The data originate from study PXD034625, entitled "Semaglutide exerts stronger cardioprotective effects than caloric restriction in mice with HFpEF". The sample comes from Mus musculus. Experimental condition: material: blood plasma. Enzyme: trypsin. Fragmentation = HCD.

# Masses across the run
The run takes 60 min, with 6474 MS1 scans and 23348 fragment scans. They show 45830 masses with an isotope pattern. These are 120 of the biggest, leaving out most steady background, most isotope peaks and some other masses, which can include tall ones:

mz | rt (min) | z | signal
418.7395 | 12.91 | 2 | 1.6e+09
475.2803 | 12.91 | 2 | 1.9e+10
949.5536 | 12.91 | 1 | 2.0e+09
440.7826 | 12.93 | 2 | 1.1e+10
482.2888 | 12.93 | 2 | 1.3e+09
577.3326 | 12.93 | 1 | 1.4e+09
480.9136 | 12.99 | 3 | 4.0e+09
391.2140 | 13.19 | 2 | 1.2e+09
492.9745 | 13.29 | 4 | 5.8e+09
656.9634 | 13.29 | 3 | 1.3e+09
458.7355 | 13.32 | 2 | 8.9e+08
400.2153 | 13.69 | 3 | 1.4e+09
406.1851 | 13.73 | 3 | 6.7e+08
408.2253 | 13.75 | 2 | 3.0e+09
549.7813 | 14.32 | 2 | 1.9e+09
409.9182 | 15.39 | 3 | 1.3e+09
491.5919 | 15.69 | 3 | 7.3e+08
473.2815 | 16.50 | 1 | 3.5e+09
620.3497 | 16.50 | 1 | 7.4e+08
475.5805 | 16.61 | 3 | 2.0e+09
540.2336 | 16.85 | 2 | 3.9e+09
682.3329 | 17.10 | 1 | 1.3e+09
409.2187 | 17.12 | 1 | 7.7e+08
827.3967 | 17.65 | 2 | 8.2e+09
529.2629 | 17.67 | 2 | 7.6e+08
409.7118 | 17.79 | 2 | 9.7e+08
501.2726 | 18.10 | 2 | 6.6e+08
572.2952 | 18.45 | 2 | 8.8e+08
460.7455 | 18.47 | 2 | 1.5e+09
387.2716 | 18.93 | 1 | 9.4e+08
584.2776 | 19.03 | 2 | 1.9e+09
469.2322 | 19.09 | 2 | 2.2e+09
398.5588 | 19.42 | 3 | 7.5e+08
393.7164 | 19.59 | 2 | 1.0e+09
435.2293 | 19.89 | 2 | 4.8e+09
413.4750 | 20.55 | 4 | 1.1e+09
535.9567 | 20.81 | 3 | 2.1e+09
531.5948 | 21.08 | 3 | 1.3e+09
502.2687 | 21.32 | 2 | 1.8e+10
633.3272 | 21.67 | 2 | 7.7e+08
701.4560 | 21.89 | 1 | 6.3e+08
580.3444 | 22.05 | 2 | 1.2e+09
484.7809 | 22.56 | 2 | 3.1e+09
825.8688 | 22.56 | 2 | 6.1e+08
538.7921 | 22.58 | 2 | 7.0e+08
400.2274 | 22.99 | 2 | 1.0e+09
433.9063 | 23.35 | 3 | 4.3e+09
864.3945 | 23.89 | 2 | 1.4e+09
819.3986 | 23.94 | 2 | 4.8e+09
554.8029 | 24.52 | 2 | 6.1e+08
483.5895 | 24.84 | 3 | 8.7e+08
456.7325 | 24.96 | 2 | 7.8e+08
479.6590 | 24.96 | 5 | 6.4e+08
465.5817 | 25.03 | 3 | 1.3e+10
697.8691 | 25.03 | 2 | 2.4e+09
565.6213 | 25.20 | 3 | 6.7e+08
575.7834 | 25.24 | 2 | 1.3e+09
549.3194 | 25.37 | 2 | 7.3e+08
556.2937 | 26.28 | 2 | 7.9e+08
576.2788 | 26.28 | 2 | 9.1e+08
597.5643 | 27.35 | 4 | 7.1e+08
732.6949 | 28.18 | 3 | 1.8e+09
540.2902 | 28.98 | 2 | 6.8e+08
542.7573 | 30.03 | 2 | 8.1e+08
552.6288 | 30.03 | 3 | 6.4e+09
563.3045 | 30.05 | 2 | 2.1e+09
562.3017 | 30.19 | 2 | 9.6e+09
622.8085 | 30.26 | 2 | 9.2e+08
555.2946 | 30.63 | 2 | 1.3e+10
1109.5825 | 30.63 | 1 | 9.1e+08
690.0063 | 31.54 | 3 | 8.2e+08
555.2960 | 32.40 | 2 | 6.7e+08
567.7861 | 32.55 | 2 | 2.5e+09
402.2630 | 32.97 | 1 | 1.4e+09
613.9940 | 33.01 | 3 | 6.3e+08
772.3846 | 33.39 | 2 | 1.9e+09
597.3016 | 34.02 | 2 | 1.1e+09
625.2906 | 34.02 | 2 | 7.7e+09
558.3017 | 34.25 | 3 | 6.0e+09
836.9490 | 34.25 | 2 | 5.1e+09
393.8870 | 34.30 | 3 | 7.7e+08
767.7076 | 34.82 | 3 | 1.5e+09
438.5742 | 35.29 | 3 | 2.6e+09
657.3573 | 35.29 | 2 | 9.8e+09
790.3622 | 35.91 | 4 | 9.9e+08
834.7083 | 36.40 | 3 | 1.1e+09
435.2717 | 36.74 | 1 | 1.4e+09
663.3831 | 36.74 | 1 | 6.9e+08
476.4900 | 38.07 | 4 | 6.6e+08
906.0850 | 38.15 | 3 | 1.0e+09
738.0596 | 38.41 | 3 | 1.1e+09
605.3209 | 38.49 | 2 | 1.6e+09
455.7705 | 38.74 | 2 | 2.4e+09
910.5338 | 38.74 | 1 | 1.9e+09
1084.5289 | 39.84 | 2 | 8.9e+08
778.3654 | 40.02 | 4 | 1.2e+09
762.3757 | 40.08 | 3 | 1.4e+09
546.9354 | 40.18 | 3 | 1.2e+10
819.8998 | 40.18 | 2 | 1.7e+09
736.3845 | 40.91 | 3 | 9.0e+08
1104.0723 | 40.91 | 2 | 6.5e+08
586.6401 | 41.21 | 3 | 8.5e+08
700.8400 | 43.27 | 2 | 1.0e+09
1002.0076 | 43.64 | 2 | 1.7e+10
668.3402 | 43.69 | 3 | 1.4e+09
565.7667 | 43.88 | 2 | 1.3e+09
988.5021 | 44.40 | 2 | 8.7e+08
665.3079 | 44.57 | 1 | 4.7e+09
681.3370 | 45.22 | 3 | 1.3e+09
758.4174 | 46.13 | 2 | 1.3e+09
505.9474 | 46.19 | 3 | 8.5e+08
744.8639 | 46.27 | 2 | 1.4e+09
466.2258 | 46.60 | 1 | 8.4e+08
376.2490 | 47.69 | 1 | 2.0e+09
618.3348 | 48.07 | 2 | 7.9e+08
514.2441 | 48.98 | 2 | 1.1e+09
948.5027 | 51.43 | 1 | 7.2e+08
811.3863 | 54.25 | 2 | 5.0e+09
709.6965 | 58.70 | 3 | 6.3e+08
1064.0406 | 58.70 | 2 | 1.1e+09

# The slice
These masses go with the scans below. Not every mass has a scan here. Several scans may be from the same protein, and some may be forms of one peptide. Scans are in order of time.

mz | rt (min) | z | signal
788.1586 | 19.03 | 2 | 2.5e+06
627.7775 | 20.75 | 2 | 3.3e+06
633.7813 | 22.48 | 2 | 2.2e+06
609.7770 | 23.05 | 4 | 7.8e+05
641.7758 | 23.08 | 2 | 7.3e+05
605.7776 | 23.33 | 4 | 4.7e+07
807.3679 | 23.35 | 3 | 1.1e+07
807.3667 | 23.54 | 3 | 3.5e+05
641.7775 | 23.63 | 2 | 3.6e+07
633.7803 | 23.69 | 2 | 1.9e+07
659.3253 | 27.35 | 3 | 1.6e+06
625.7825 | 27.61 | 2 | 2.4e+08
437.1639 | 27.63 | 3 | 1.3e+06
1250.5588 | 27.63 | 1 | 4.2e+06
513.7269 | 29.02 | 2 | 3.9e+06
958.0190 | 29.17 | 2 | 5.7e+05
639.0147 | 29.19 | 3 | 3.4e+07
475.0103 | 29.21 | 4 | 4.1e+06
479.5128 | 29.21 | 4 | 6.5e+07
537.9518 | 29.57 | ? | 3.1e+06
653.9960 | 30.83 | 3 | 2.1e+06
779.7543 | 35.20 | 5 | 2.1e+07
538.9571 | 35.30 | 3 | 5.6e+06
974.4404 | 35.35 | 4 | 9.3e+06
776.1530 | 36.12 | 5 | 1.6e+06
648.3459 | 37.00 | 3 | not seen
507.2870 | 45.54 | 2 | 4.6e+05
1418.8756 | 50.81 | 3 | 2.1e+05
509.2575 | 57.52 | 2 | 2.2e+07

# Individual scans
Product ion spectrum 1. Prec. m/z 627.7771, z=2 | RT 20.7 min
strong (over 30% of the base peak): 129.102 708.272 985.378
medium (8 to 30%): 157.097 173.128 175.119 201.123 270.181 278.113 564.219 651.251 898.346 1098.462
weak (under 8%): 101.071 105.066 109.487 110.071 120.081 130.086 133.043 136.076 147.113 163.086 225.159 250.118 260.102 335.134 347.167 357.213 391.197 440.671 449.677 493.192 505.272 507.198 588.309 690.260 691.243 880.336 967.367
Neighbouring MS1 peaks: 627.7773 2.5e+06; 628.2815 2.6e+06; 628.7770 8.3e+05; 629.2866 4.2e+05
Interpretation: GVISW[+3.9949]GSGC[+57.0215]GDR, probability 90%
Explained peaks: 985.378 y9 | 708.272 y7 | 129.102 a2 | 898.346 y8 | 157.097 b2 | 1098.462 y10 | 175.119 y1 | 651.251 y6 | 564.219 y5 | 201.123 internal IS | 278.113 internal SW[+3.9949] | 270.181 b3 | 173.128 internal IS-CO | 440.671 y8-H2O++ | 967.367 y9-H2O | 357.213 b4 | 250.118 internal SW[+3.9949]-CO | 347.167 y3 | 449.677 y8++ | 880.336 y8-H2O | 507.198 y4 | 391.197 internal ISW[+3.9949] | 260.102 internal SW[+3.9949]-H2O | 133.043 C(cam) immonium | 493.192 y9++ | 691.243 y7-NH3 | 690.260 y7-H2O | 335.134 internal SW[+3.9949]G

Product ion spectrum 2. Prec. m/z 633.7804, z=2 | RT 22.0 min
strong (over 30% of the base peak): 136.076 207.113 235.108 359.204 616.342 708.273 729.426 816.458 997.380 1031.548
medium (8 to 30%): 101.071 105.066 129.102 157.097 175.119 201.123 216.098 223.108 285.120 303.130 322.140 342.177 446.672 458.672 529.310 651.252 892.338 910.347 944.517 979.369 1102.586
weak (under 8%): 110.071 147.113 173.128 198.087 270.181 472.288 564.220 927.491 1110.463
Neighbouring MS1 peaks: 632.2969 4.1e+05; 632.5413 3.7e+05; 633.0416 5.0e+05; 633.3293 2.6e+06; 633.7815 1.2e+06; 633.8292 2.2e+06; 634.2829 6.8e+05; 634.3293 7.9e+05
Relative to scan 1, this peptide measures about 12.01 Da heavier. Shared peaks include that scan's b2, b3, y1, y5, y6 and y7. Shifted by that mass: scan 1's y8 to 910.347, y9 to 997.380, y10 to 1110.463.
Interpretation: GVISW[+15.9949]GSGC[+57.0215]GDR, probability 90%
Explained peaks: 997.380 y9 | 708.273 y7 | 129.102 a2 | 175.119 y1 | 910.347 y8 | 446.672 y8-H2O++ | 892.338 y8-H2O | 157.097 b2 | 651.252 y6 | 979.369 y9-H2O | 1110.463 y10 | 564.220 y5 | 270.181 b3

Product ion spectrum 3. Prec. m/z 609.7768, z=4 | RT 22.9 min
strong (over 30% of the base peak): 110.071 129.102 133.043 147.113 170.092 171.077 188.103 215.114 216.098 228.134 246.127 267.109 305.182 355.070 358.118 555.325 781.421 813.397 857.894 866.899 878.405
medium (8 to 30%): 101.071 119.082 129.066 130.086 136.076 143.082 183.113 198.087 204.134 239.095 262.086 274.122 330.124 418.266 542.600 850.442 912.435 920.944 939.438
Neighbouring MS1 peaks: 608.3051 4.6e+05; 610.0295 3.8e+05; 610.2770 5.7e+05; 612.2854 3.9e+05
Interpretation: GGTC[+57.0215]INTPNGP[+15.9949]HC[+57.0215]LC[+57.0215]PEHLTGK, probability 15%; else GGTC[+57.0215]INTP[+15.9949]NGPHC[+57.0215]LC[+57.0215]PEHLTGK, probability 15%; else GGTC[+57.0215]INTPNGPH[+15.9949]C[+57.0215]LC[+57.0215]PEHLTGK, probability 10%
Too few site-determining ions to place the modification firmly.
Explained peaks for the leading candidate: 133.043 C(cam) immonium | 188.103 a3 | 216.098 b3 | 781.421 y7 | 110.071 H immonium | 305.182 y3 | 129.102 y1-H2O | 866.899 y15++ | 555.325 y5 | 358.118 b4-H2O | 857.894 y15-H2O++ | 147.113 y1 | 418.266 y4 | 204.134 y2 | 198.087 b3-H2O | 130.086 y1-NH3

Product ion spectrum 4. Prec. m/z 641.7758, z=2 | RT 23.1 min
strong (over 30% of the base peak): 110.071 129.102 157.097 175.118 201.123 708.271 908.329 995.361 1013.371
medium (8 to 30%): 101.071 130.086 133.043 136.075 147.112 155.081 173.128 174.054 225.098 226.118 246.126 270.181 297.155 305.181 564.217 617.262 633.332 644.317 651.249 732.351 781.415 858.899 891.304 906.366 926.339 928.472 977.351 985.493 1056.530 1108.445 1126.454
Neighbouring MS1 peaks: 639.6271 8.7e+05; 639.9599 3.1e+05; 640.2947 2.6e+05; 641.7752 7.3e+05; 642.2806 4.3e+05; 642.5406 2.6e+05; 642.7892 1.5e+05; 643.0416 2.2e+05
Relative to scan 2, this peptide measures about 15.99 Da heavier. The peaks in common include that scan's b2, b3, y1, y5, y6 and y7. Moved by the same mass: scan 2's y8 to 926.339, y9 to 1013.371, y10 to 1126.454.
Interpretation: GVISW[+31.9898]GSGC[+57.0215]GDR, probability 90%
Explained peaks: 995.361 y9-H2O | 129.102 a2 | 1013.371 y9 | 175.118 y1 | 708.271 y7 | 157.097 b2 | 908.329 y8-H2O | 201.123 internal IS | 651.249 y6 | 1126.454 y10 | 133.043 C(cam) immonium | 173.128 internal IS-CO | 926.339 y8 | 564.217 y5 | 270.181 b3

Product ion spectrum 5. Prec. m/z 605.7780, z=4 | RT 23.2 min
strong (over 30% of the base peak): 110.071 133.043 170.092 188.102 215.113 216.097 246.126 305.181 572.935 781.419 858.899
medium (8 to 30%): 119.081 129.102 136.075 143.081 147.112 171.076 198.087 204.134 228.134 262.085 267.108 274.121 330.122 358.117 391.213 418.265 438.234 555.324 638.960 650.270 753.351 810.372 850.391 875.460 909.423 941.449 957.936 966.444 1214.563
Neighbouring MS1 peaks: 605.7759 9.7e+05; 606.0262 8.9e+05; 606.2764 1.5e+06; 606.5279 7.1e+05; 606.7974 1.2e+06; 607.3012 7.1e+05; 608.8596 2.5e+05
Interpretation: GGTC[+57.0215]INTPNGPHC[+57.0215]LC[+57.0215]PEHLTGK, probability 99%
Explained peaks: 858.899 y15++ | 246.126 internal C[+57.0215]I-CO | 133.043 C(cam) immonium | 781.419 y7 | 188.102 a3 | 216.097 b3 | 110.071 H immonium | 572.935 y15+++ | 305.181 y3 | 753.351 y13++ | 267.108 internal EH | 810.372 y14++ | 555.324 y5 | 966.444 y17++ | 850.391 y15-NH3++ | 358.117 b4-H2O | 129.102 y1-H2O | 418.265 y4 | 941.449 y8 | 228.134 internal IN | 957.936 y17-NH3++ | 262.085 internal TC[+57.0215] | 204.134 y2 | 909.423 y16++ | 274.121 internal C[+57.0215]I | 391.213 y7++ | 147.112 y1 | 198.087 b3-H2O | 1214.563 y10

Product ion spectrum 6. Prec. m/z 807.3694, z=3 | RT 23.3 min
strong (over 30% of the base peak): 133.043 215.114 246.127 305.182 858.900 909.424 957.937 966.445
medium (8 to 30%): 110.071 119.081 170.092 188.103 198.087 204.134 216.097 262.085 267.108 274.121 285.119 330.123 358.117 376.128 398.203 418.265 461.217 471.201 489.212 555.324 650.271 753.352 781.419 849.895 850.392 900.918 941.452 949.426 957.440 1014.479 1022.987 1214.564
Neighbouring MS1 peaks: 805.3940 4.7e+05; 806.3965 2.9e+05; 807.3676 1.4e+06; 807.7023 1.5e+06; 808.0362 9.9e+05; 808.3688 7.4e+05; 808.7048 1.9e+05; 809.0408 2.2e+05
The same neutral mass as scan 5, at another charge and at about the same time. Recurring here: that scan's y5, y7, y8, y10, y13++, y15++, y16++ and y17++.
Interpretation: GGTC[+57.0215]INTPNGPHC[+57.0215]LC[+57.0215]PEHLTGK, probability 99%
Explained peaks: 858.900 y15++ | 966.445 y17++ | 133.043 C(cam) immonium | 957.937 y17-NH3++ | 246.127 internal C[+57.0215]I-CO | 305.182 y3 | 909.424 y16++ | 1022.987 y18++ | 781.419 y7 | 358.117 b4-H2O | 267.108 internal EH | 110.071 H immonium | 216.097 b3 | 957.440 y17-H2O++ | 418.265 y4 | 850.392 y15-NH3++ | 376.128 b4 | 555.324 y5 | 753.352 y13++ | 262.085 internal TC[+57.0215] | 941.452 y8 | 1014.479 y18-NH3++ | 461.217 a5 | 849.895 y15-H2O++ | 1214.564 y10 | 198.087 b3-H2O | 900.918 y16-NH3++ | 471.201 b5-H2O | 204.134 y2 | 188.103 a3 | 274.121 internal C[+57.0215]I | 489.212 b5

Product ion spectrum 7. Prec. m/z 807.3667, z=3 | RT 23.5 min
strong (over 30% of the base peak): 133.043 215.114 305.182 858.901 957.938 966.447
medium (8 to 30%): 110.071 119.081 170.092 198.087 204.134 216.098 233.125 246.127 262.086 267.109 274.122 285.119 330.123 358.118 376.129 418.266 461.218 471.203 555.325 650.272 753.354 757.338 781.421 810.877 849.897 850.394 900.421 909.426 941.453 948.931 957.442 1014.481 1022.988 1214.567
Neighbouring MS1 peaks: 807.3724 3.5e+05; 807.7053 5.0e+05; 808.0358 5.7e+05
The same neutral mass as scan 5, in a different charge state and at about the same time. The peaks in common include that scan's y5, y7, y8, y10, y13++, y15++, y16++ and y17++.
Interpretation: GGTC[+57.0215]INTPNGPHC[+57.0215]LC[+57.0215]PEHLTGK, probability 99%
Explained peaks: 858.901 y15++ | 966.447 y17++ | 133.043 C(cam) immonium | 957.938 y17-NH3++ | 305.182 y3 | 246.127 internal C[+57.0215]I-CO | 909.426 y16++ | 781.421 y7 | 358.118 b4-H2O | 1022.988 y18++ | 267.109 internal EH | 957.442 y17-H2O++ | 110.071 H immonium | 376.129 b4 | 216.098 b3 | 850.394 y15-NH3++ | 418.266 y4 | 555.325 y5 | 941.453 y8 | 753.354 y13++ | 1214.567 y10 | 262.086 internal TC[+57.0215] | 204.134 y2 | 900.421 y16-H2O++ | 471.203 b5-H2O | 274.122 internal C[+57.0215]I | 1014.481 y18-NH3++ | 198.087 b3-H2O | 849.897 y15-H2O++

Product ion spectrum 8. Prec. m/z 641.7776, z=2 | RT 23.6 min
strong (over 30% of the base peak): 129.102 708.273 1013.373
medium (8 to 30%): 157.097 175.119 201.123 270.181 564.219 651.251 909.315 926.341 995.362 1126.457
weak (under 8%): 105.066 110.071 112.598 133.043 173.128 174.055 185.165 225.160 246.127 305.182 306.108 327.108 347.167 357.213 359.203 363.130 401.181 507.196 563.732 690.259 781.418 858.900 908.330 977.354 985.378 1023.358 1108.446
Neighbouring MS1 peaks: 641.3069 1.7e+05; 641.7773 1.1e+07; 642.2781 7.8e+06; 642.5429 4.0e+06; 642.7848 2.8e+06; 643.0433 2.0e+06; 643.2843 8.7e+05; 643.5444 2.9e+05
Same precursor as scan 4. The peaks in common include scan 4's b3, y1, y5, y6, y7, y8, y9 and y10.
Interpretation: GVISW[+31.9898]GSGC[+57.0215]GDR, probability 90%
Explained peaks: 1013.373 y9 | 708.273 y7 | 129.102 a2 | 926.341 y8 | 1126.457 y10 | 157.097 b2 | 909.315 y8-NH3 | 175.119 y1 | 564.219 y5 | 651.251 y6 | 201.123 internal IS | 995.362 y9-H2O | 270.181 b3 | 173.128 internal IS-CO | 507.196 y4 | 347.167 y3 | 306.108 internal SW[+31.9898] | 133.043 C(cam) immonium | 357.213 b4 | 908.330 y8-H2O | 563.732 y10++ | 363.130 internal SW[+31.9898]G | 690.259 y7-H2O

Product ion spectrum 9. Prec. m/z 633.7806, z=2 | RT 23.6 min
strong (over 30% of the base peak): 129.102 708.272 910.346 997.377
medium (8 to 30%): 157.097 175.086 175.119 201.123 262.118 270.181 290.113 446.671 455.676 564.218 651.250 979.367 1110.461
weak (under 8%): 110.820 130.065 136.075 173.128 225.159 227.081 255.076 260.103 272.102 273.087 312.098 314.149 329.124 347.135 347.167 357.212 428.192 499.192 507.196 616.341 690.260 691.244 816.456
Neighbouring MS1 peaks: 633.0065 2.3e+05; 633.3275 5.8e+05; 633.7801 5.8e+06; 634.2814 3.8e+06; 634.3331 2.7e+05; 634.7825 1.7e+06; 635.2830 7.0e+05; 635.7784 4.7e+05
The same precursor as scan 2, but 2 min later. Recurring here: scan 2's b3, y1, y5, y6, y7, y8, y9 and y10.
Interpretation: GVISW[+15.9949]GSGC[+57.0215]GDR, probability 90%
Explained peaks: 708.272 y7 | 997.377 y9 | 910.346 y8 | 129.102 a2 | 651.250 y6 | 157.097 b2 | 1110.461 y10 | 175.119 y1 | 564.218 y5 | 446.671 y8-H2O++ | 455.676 y8++ | 270.181 b3 | 201.123 internal IS | 262.118 internal SW[+15.9949]-CO | 979.367 y9-H2O | 290.113 internal SW[+15.9949] | 347.167 y3 | 347.135 internal SW[+15.9949]G | 260.103 internal W[+15.9949]G | 173.128 internal IS-CO | 357.212 b4 | 499.192 y9++ | 507.196 y4 | 329.124 internal SW[+15.9949]G-H2O | 691.244 y7-NH3 | 272.102 internal SW[+15.9949]-H2O | 690.260 y7-H2O

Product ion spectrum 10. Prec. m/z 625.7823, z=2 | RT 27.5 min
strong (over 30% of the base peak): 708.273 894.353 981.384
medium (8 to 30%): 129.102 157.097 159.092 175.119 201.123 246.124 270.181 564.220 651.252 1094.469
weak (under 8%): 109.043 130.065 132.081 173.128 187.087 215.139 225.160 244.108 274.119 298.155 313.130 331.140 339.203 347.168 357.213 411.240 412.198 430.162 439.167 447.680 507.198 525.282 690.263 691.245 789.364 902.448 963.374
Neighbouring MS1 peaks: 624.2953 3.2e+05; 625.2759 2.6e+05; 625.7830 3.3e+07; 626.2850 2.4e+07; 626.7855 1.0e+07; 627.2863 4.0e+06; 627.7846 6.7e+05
Relative to scan 1, this peptide measures about 3.99 Da lighter. Shared peaks include that scan's b3, b4, y1, y3, y4, y5, y6 and y7. Moved by the same mass, divided by the ion's charge: that scan's y8 to 894.353, y8++ to 447.680, y9 to 981.384, y10 to 1094.469.
Interpretation: GVISWGSGC[+57.0215]GDR, probability 99%
Explained peaks: 708.273 y7 | 981.384 y9 | 894.353 y8 | 129.102 a2 | 157.097 b2 | 651.252 y6 | 175.119 y1 | 1094.469 y10 | 159.092 W immonium | 270.181 b3 | 201.123 internal IS | 564.220 y5 | 246.124 internal SW-CO | 357.213 b4 | 274.119 internal SW | 963.374 y9-H2O | 439.167 y8-NH3++ | 339.203 b4-H2O | 173.128 internal IS-CO | 447.680 y8++ | 690.263 y7-H2O | 691.245 y7-NH3 | 331.140 internal SWG | 313.130 internal SWG-H2O | 347.168 y3 | 507.198 y4 | 525.282 b5-H2O | 244.108 internal WG

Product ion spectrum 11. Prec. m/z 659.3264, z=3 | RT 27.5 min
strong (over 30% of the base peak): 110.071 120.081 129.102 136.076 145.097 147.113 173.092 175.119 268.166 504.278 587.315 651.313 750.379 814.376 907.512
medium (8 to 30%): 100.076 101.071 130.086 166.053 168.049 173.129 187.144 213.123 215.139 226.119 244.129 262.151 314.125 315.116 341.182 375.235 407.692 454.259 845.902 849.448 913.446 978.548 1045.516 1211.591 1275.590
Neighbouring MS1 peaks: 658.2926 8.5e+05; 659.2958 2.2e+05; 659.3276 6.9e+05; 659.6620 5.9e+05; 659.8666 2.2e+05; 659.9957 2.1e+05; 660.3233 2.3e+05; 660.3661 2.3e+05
Interpretation: ATLTADKSSSTVYM[+15.9949]ELSR, probability 99%
Explained peaks: 814.376 y6 | 136.076 Y immonium | 750.379 y6-CH4SO | 173.092 b2 | 145.097 a2 | 651.313 y5 | 504.278 y4 | 175.119 y1 | 268.166 b3-H2O | 587.315 y5-CH4SO | 407.692 y6++ | 262.151 y2 | 1275.590 y11 | 187.144 internal TL-CO | 913.446 y7 | 1211.591 y11-CH4SO | 845.902 y15++ | 215.139 internal TL | 1045.516 b11-H2O | 375.235 y3 | 849.448 y7-CH4SO | 244.129 y4-NH3++

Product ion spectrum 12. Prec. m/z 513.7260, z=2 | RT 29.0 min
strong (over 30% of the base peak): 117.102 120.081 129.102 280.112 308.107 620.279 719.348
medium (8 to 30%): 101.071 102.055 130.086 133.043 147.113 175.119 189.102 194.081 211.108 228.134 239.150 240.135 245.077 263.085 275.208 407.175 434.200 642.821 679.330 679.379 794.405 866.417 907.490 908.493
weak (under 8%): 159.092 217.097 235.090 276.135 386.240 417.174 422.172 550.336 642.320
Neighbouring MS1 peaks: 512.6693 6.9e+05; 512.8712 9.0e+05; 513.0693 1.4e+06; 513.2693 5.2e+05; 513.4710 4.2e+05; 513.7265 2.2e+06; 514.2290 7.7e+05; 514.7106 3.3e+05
Interpretation: C[+57.0215]FVWSGDR, probability 99%
Explained peaks: 280.112 a2 | 620.279 y5 | 719.348 y6 | 120.081 F immonium | 308.107 b2 | 434.200 y4 | 175.119 y1 | 133.043 a1 | 866.417 y7 | 407.175 b3 | 417.174 y4-NH3 | 159.092 W immonium

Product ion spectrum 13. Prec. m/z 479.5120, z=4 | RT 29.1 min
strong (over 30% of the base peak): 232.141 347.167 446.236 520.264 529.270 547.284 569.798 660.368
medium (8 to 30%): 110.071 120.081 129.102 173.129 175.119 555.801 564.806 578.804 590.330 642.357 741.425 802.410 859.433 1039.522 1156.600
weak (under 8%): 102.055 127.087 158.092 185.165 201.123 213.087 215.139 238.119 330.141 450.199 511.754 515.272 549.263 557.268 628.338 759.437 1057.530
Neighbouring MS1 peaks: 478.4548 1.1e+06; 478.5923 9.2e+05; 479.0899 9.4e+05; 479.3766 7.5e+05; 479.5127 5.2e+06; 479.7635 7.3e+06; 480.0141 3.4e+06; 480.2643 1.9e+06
Interpretation: KFKDAPDGPTVVLTVDGR, probability 99%
Explained peaks: 547.284 y5 | 232.141 y2 | 347.167 y3 | 520.264 b10-H2O++ | 660.368 y6 | 446.236 y4 | 529.270 b10++ | 569.798 b11-H2O++ | 578.804 b11++ | 173.129 internal TV-CO | 642.357 y6-H2O | 590.330 b5 | 175.119 y1 | 120.081 F immonium | 741.425 y7-H2O | 1039.522 b10-H2O | 802.410 b7 | 859.433 b8 | 1156.600 b11 | 330.141 y3-NH3 | 1057.530 b10 | 628.338 b12++ | 201.123 internal TV | 213.087 internal PD | 759.437 y7 | 158.092 y1-NH3 | 215.139 internal LT

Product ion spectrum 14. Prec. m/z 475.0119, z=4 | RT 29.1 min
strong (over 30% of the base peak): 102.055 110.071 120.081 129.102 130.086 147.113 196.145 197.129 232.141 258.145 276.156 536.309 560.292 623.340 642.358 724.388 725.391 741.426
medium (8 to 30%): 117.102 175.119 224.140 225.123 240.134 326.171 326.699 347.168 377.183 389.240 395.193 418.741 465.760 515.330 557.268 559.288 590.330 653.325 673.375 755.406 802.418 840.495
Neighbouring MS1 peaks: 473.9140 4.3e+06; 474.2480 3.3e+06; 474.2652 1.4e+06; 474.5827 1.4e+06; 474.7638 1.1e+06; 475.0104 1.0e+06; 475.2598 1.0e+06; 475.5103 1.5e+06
Interpretation: KFKDAPDGPTVVLT[-18.0106]VDGR, probability 35%
Explained peaks: 642.358 y6 | 741.426 y7 | 232.141 y2 | 120.081 F immonium | 802.418 b7 | 590.330 b5 | 840.495 y8 | 175.119 y1 | 347.168 y3

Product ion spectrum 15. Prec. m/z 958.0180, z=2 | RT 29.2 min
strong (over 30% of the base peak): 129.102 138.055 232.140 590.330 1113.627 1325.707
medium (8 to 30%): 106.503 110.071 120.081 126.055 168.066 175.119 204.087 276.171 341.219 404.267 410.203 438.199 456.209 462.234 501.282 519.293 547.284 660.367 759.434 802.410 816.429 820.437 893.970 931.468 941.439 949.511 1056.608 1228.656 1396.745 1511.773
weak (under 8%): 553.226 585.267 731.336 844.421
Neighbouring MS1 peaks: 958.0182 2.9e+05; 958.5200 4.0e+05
Same neutral mass as scan 13, in a different charge state and at about the same time. The peaks in common include scan 13's b5, b7, y1, y2, y5, y6 and y7.
Interpretation: KFKDAPDGPTVVLTVDGR, probability 99%
Explained peaks: 1325.707 y13 | 1113.627 y11 | 232.140 y2 | 590.330 b5 | 1511.773 y15 | 1396.745 y14 | 820.437 y16++ | 802.410 b7 | 501.282 b4-H2O | 276.171 b2 | 404.267 b3 | 893.970 y17++ | 660.367 y6 | 949.511 prec-NH3++ | 519.293 b4 | 462.234 internal FKDA | 759.434 y7 | 1056.608 y10 | 1228.656 y12 | 547.284 y5 | 175.119 y1 | 120.081 F immonium

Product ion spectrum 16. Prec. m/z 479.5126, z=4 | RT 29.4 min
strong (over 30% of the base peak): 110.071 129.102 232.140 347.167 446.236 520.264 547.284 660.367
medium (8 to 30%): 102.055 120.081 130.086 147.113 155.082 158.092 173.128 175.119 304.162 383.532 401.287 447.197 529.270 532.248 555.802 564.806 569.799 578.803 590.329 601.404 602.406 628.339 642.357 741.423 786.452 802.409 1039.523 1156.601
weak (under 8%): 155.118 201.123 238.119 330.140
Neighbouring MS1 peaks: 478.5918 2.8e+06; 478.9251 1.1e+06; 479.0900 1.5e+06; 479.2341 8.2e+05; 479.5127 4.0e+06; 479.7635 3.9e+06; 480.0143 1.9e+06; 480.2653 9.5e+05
The same neutral mass as scan 15, in a different charge state and at about the same time. Recurring here: that scan's b5, b7, y1, y2, y5 and y6.
Interpretation: KFKDAPDGPTVVLTVDGR, probability 99%
Explained peaks: 547.284 y5 | 232.140 y2 | 520.264 b10-H2O++ | 660.367 y6 | 347.167 y3 | 446.236 y4 | 578.803 b11++ | 569.799 b11-H2O++ | 529.270 b10++ | 175.119 y1 | 173.128 internal TV-CO | 590.329 b5 | 642.357 y6-H2O | 120.081 F immonium | 1039.523 b10-H2O | 628.339 b12++ | 158.092 y1-NH3 | 802.409 b7 | 741.423 y7-H2O | 155.082 internal GP | 1156.601 b11 | 330.140 y3-NH3 | 201.123 internal TV

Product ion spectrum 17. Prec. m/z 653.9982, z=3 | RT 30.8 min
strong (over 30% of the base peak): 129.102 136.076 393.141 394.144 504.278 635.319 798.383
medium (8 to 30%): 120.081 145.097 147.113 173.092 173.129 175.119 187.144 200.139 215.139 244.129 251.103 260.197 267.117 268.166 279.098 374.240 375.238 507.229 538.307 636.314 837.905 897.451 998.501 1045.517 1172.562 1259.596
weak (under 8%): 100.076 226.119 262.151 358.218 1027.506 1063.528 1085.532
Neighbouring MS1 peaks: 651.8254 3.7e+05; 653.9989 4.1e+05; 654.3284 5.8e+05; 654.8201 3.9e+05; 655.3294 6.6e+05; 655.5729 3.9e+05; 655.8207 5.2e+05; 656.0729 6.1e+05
Compared with scan 11, this peptide measures about 15.98 Da lighter. Shared peaks include scan 11's b2, y1, y2, y3 and y4. Shifted by that mass, divided by the ion's charge: that scan's y5 to 635.319, y6 to 798.383, y7 to 897.451, y11 to 1259.596, y15++ to 837.905.
Interpretation: ATLTADKSSSTVYMELSR, probability 90%
Explained peaks: 798.383 y6 | 635.319 y5 | 136.076 Y immonium | 504.278 y4 | 1259.596 y11 | 173.092 b2 | 145.097 a2 | 375.238 y3 | 897.451 y7 | 268.166 b3-H2O | 175.119 y1 | 1172.562 y10 | 1045.517 b11-H2O | 187.144 internal TL-CO | 837.905 y15++ | 215.139 internal TL | 998.501 y8 | 244.129 y4-NH3++ | 262.151 y2 | 1085.532 y9 | 1063.528 b11

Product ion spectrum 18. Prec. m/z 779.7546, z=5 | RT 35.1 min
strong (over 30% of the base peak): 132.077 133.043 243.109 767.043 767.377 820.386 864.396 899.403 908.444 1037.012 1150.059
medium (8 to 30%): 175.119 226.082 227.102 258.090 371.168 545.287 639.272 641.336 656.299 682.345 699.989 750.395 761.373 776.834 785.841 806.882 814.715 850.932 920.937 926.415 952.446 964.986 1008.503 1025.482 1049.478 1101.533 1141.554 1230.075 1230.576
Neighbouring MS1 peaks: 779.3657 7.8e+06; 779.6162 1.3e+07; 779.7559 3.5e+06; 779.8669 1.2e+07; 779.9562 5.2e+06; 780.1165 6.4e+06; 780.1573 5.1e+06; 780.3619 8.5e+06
Interpretation: GSEAHC[+57.0215]KPVASQAC[+57.0215]SINPC[+57.0215]LN[+0.9840]GGSC[+57.0215]LLVEDHPLC[+57.0215]R, probability 90%
Explained peaks: 133.043 C(cam) immonium | 899.403 b17++ | 864.396 y15++ | 806.882 y14++ | 920.937 y16++ | 545.287 y4 | 785.841 b15++ | 926.415 y7 | 682.345 y5 | 699.989 y18+++ | 1025.482 y8 | 1049.478 y18++ | 776.834 b15-H2O++ | 175.119 y1

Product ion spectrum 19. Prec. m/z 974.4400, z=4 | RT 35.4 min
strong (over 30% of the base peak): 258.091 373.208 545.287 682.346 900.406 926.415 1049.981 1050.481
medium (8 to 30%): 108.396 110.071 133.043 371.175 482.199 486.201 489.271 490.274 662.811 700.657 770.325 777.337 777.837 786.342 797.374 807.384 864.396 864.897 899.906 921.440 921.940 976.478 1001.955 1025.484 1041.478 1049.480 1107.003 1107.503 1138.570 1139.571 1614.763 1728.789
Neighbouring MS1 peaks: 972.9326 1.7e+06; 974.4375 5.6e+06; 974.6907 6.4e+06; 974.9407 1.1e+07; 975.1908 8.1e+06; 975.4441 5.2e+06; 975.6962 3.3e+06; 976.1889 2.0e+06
Same neutral mass as scan 18, at another charge and at about the same time. Shared peaks include that scan's y4, y5, y7, y8, y15++ and y18++.
Interpretation: GSEAHC[+57.0215]KPVASQAC[+57.0215]SINPC[+57.0215]LN[+0.9840]GGSC[+57.0215]LLVEDHPLC[+57.0215]R, probability 60%
Explained peaks: 545.287 y4 | 682.346 y5 | 926.415 y7 | 1025.484 y8 | 1049.480 y18++ | 133.043 C(cam) immonium | 110.071 H immonium | 770.325 b7 | 486.201 internal PC[+57.0215]LN[+0.9840] | 1139.571 y9 13C | 797.374 y6 | 482.199 b5 | 864.396 y15++ | 371.175 internal PC[+57.0215]L | 1138.570 y9

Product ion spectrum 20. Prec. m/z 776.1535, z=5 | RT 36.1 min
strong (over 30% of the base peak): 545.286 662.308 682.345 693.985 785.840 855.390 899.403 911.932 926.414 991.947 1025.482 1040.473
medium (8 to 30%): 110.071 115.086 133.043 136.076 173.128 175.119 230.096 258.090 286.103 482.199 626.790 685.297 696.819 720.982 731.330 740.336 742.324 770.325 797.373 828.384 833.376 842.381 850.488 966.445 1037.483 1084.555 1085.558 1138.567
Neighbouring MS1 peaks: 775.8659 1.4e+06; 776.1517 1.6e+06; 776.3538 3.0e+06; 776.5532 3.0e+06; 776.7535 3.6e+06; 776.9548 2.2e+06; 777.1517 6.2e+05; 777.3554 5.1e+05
Relative to scan 18, the neutral mass is about 18.01 Da lighter. The peaks in common include scan 18's b15++, b17++, y1, y4, y5, y7 and y8. Shifted by that mass, divided by the ion's charge: scan 18's y15++ to 855.390, y16++ to 911.932, y18++ to 1040.473, y18+++ to 693.985.
Interpretation: GSEAHC[+57.0215]KPVASQAC[+57.0215]SINPC[+57.0215]LN[-17.0265]GGSC[+57.0215]LLVEDHPLC[+57.0215]R, probability 70%
Explained peaks: 693.985 y18+++ | 1040.473 y18++ | 545.286 y4 | 911.932 y16++ | 899.403 b17++ | 682.345 y5 | 785.840 b15++ | 926.414 y7 | 855.390 y15++ | 1025.482 y8 | 662.308 b13++ | 991.947 y17++ | 258.090 internal PC[+57.0215] | 1138.567 y9 | 133.043 C(cam) immonium | 742.324 b14++ | 833.376 b16-H2O++ | 842.381 b16++ | 230.096 internal PC[+57.0215]-CO | 797.373 y6 | 626.790 b12++ | 770.325 b7 | 110.071 H immonium | 966.445 b9 | 482.199 b5 | 175.119 y1 | 1037.483 b10

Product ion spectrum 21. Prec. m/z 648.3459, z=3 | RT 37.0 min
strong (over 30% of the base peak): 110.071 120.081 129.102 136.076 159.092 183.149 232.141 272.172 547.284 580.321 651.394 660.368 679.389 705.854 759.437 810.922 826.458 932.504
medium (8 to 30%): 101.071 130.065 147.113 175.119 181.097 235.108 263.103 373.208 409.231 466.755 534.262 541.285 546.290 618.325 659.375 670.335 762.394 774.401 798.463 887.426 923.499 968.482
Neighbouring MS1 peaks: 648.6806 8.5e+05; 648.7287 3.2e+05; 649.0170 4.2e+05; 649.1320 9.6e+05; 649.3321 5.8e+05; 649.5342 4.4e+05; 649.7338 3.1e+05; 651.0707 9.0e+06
Interpretation: KFK[+27.9949]DAPDGPTVVLTVDGR, probability 20%; else K[+27.9949]FKDAPDGPTVVLTVDGR, probability 15%
Too few site-determining ions to place the modification firmly.
Explained peaks for the leading candidate: 120.081 F immonium | 660.368 y6 | 547.284 b4 | 759.437 y7 | 232.141 y2 | 175.119 y1 | 534.262 b10-H2O++ | 618.325 b5 | 887.426 b8

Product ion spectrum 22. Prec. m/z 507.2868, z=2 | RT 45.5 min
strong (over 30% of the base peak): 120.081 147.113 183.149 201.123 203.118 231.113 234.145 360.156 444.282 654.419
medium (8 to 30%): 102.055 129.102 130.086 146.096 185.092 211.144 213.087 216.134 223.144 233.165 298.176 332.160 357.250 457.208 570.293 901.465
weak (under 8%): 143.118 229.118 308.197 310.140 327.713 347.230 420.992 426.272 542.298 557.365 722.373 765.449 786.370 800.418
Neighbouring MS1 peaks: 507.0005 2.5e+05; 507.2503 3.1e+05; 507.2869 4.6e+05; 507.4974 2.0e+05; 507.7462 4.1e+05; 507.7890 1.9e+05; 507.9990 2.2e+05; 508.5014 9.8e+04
Interpretation: [+26.0157]-FGEPIPISK, probability 90%
Explained peaks: 444.282 y4 | 231.113 b2 | 120.081 F immonium | 654.419 y6 | 234.145 y2 | 203.118 a2 | 183.149 internal PI-CO | 201.123 internal IS | 360.156 b3 | 147.113 y1 | 129.102 y1-H2O | 211.144 internal PI | 457.208 b4 | 130.086 y1-NH3 | 570.293 b5 | 102.055 E immonium | 146.096 a1 | 332.160 a3 | 298.176 internal PIS | 216.134 y2-H2O | 327.713 y6++ | 426.272 y4-H2O | 542.298 a5 | 765.449 y7-H2O | 557.365 y5 | 347.230 y3 | 308.197 internal PIP

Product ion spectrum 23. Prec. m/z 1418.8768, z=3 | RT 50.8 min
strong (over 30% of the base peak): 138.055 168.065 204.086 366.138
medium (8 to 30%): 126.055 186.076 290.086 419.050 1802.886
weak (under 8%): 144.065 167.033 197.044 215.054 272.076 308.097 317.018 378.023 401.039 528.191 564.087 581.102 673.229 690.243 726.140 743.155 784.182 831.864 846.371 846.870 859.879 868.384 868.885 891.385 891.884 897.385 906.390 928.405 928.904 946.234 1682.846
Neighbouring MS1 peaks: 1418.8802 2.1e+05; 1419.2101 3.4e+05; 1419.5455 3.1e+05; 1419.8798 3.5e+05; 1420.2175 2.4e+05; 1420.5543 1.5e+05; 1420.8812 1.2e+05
Interpretation: not identified

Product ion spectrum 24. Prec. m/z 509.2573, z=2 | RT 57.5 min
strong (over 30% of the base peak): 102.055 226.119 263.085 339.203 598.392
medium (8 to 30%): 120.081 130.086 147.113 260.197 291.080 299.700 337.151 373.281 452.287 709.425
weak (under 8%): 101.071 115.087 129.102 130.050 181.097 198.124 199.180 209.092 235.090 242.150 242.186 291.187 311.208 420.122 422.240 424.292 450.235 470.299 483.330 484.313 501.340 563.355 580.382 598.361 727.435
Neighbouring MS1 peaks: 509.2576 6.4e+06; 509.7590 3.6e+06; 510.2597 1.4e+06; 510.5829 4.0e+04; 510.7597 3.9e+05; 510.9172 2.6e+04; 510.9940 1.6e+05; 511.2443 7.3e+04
Interpretation: C[+39.9949]FEPQLLK, probability 75%
Explained peaks: 263.085 a2 | 598.392 y5 | 102.055 E immonium | 226.119 internal PQ | 339.203 internal PQL | 147.113 y1 | 299.700 y5++ | 120.081 F immonium | 373.281 y3 | 260.197 y2 | 130.086 y1-NH3 | 709.425 y6-H2O | 452.287 internal PQLL | 291.080 b2 | 129.102 y1-H2O | 501.340 y4 | 727.435 y6 | 484.313 y4-NH3 | 198.124 internal PQ-CO | 483.330 y4-H2O | 291.187 y5-NH3++ | 420.122 b3 | 101.071 Q immonium | 242.150 internal QL | 242.186 y2-H2O

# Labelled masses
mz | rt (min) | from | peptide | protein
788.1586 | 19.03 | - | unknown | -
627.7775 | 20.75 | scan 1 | GVISW[+3.9949]GSGC[+57.0215]GDR | F12
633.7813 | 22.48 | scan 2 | GVISW[+15.9949]GSGC[+57.0215]GDR | F12
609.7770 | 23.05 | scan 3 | GGTC[+57.0215]INTPNGP[+15.9949]HC[+57.0215]LC[+57.0215]PEHLTGK (only a guess) | F12, if the peptide is right
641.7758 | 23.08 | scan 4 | GVISW[+31.9898]GSGC[+57.0215]GDR | F12
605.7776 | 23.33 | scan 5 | GGTC[+57.0215]INTPNGPHC[+57.0215]LC[+57.0215]PEHLTGK | F12
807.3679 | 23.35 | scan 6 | GGTC[+57.0215]INTPNGPHC[+57.0215]LC[+57.0215]PEHLTGK | F12
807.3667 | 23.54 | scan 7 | GGTC[+57.0215]INTPNGPHC[+57.0215]LC[+57.0215]PEHLTGK | F12
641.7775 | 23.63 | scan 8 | GVISW[+31.9898]GSGC[+57.0215]GDR | F12
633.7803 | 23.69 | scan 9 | GVISW[+15.9949]GSGC[+57.0215]GDR | F12
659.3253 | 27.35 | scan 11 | ATLTADKSSSTVYM[+15.9949]ELSR | Ighv1-62-2
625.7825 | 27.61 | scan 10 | GVISWGSGC[+57.0215]GDR | F12
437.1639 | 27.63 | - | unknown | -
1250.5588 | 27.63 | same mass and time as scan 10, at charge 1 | GVISWGSGC[+57.0215]GDR | F12
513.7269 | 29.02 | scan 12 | C[+57.0215]FVWSGDR | F12
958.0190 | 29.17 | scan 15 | KFKDAPDGPTVVLTVDGR | F12
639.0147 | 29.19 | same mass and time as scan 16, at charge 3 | KFKDAPDGPTVVLTVDGR | F12
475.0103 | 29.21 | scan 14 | KFKDAPDGPTVVLT[-18.0106]VDGR (only a guess) | F12, if the peptide is right
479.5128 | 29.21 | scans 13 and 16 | KFKDAPDGPTVVLTVDGR | F12
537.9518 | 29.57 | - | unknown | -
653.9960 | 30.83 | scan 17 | ATLTADKSSSTVYMELSR | Ighv1-62-2
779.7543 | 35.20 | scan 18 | GSEAHC[+57.0215]KPVASQAC[+57.0215]SINPC[+57.0215]LN[+0.9840]GGSC[+57.0215]LLVEDHPLC[+57.0215]R | F12
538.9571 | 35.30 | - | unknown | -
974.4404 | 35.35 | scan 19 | GSEAHC[+57.0215]KPVASQAC[+57.0215]SINPC[+57.0215]LN[+0.9840]GGSC[+57.0215]LLVEDHPLC[+57.0215]R (uncertain) | F12, if the peptide is right
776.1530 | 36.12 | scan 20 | GSEAHC[+57.0215]KPVASQAC[+57.0215]SINPC[+57.0215]LN[-17.0265]GGSC[+57.0215]LLVEDHPLC[+57.0215]R (uncertain) | F12, if the peptide is right
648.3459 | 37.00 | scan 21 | KFK[+27.9949]DAPDGPTVVLTVDGR (only a guess) | F12, if the peptide is right
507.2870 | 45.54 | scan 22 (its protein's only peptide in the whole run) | [+26.0157]-FGEPIPISK | Fah (rests on one peptide)
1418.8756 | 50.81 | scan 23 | unknown | -
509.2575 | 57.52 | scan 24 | C[+39.9949]FEPQLLK (uncertain) | F12, if the peptide is right

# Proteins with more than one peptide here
- Scans 1, 2, 4, 5, 6, 7, 8, 9, 10, 12, 13, 15, 16 and 18: 5 peptides of Coagulation factor XII (F12, Q80YC5). These scans cover residues 28-45, 107-128, 165-199, 277-284 and 564-575 of its 597 residues. Scans 3, 14, 19, 20, 21 and 24 may belong here too.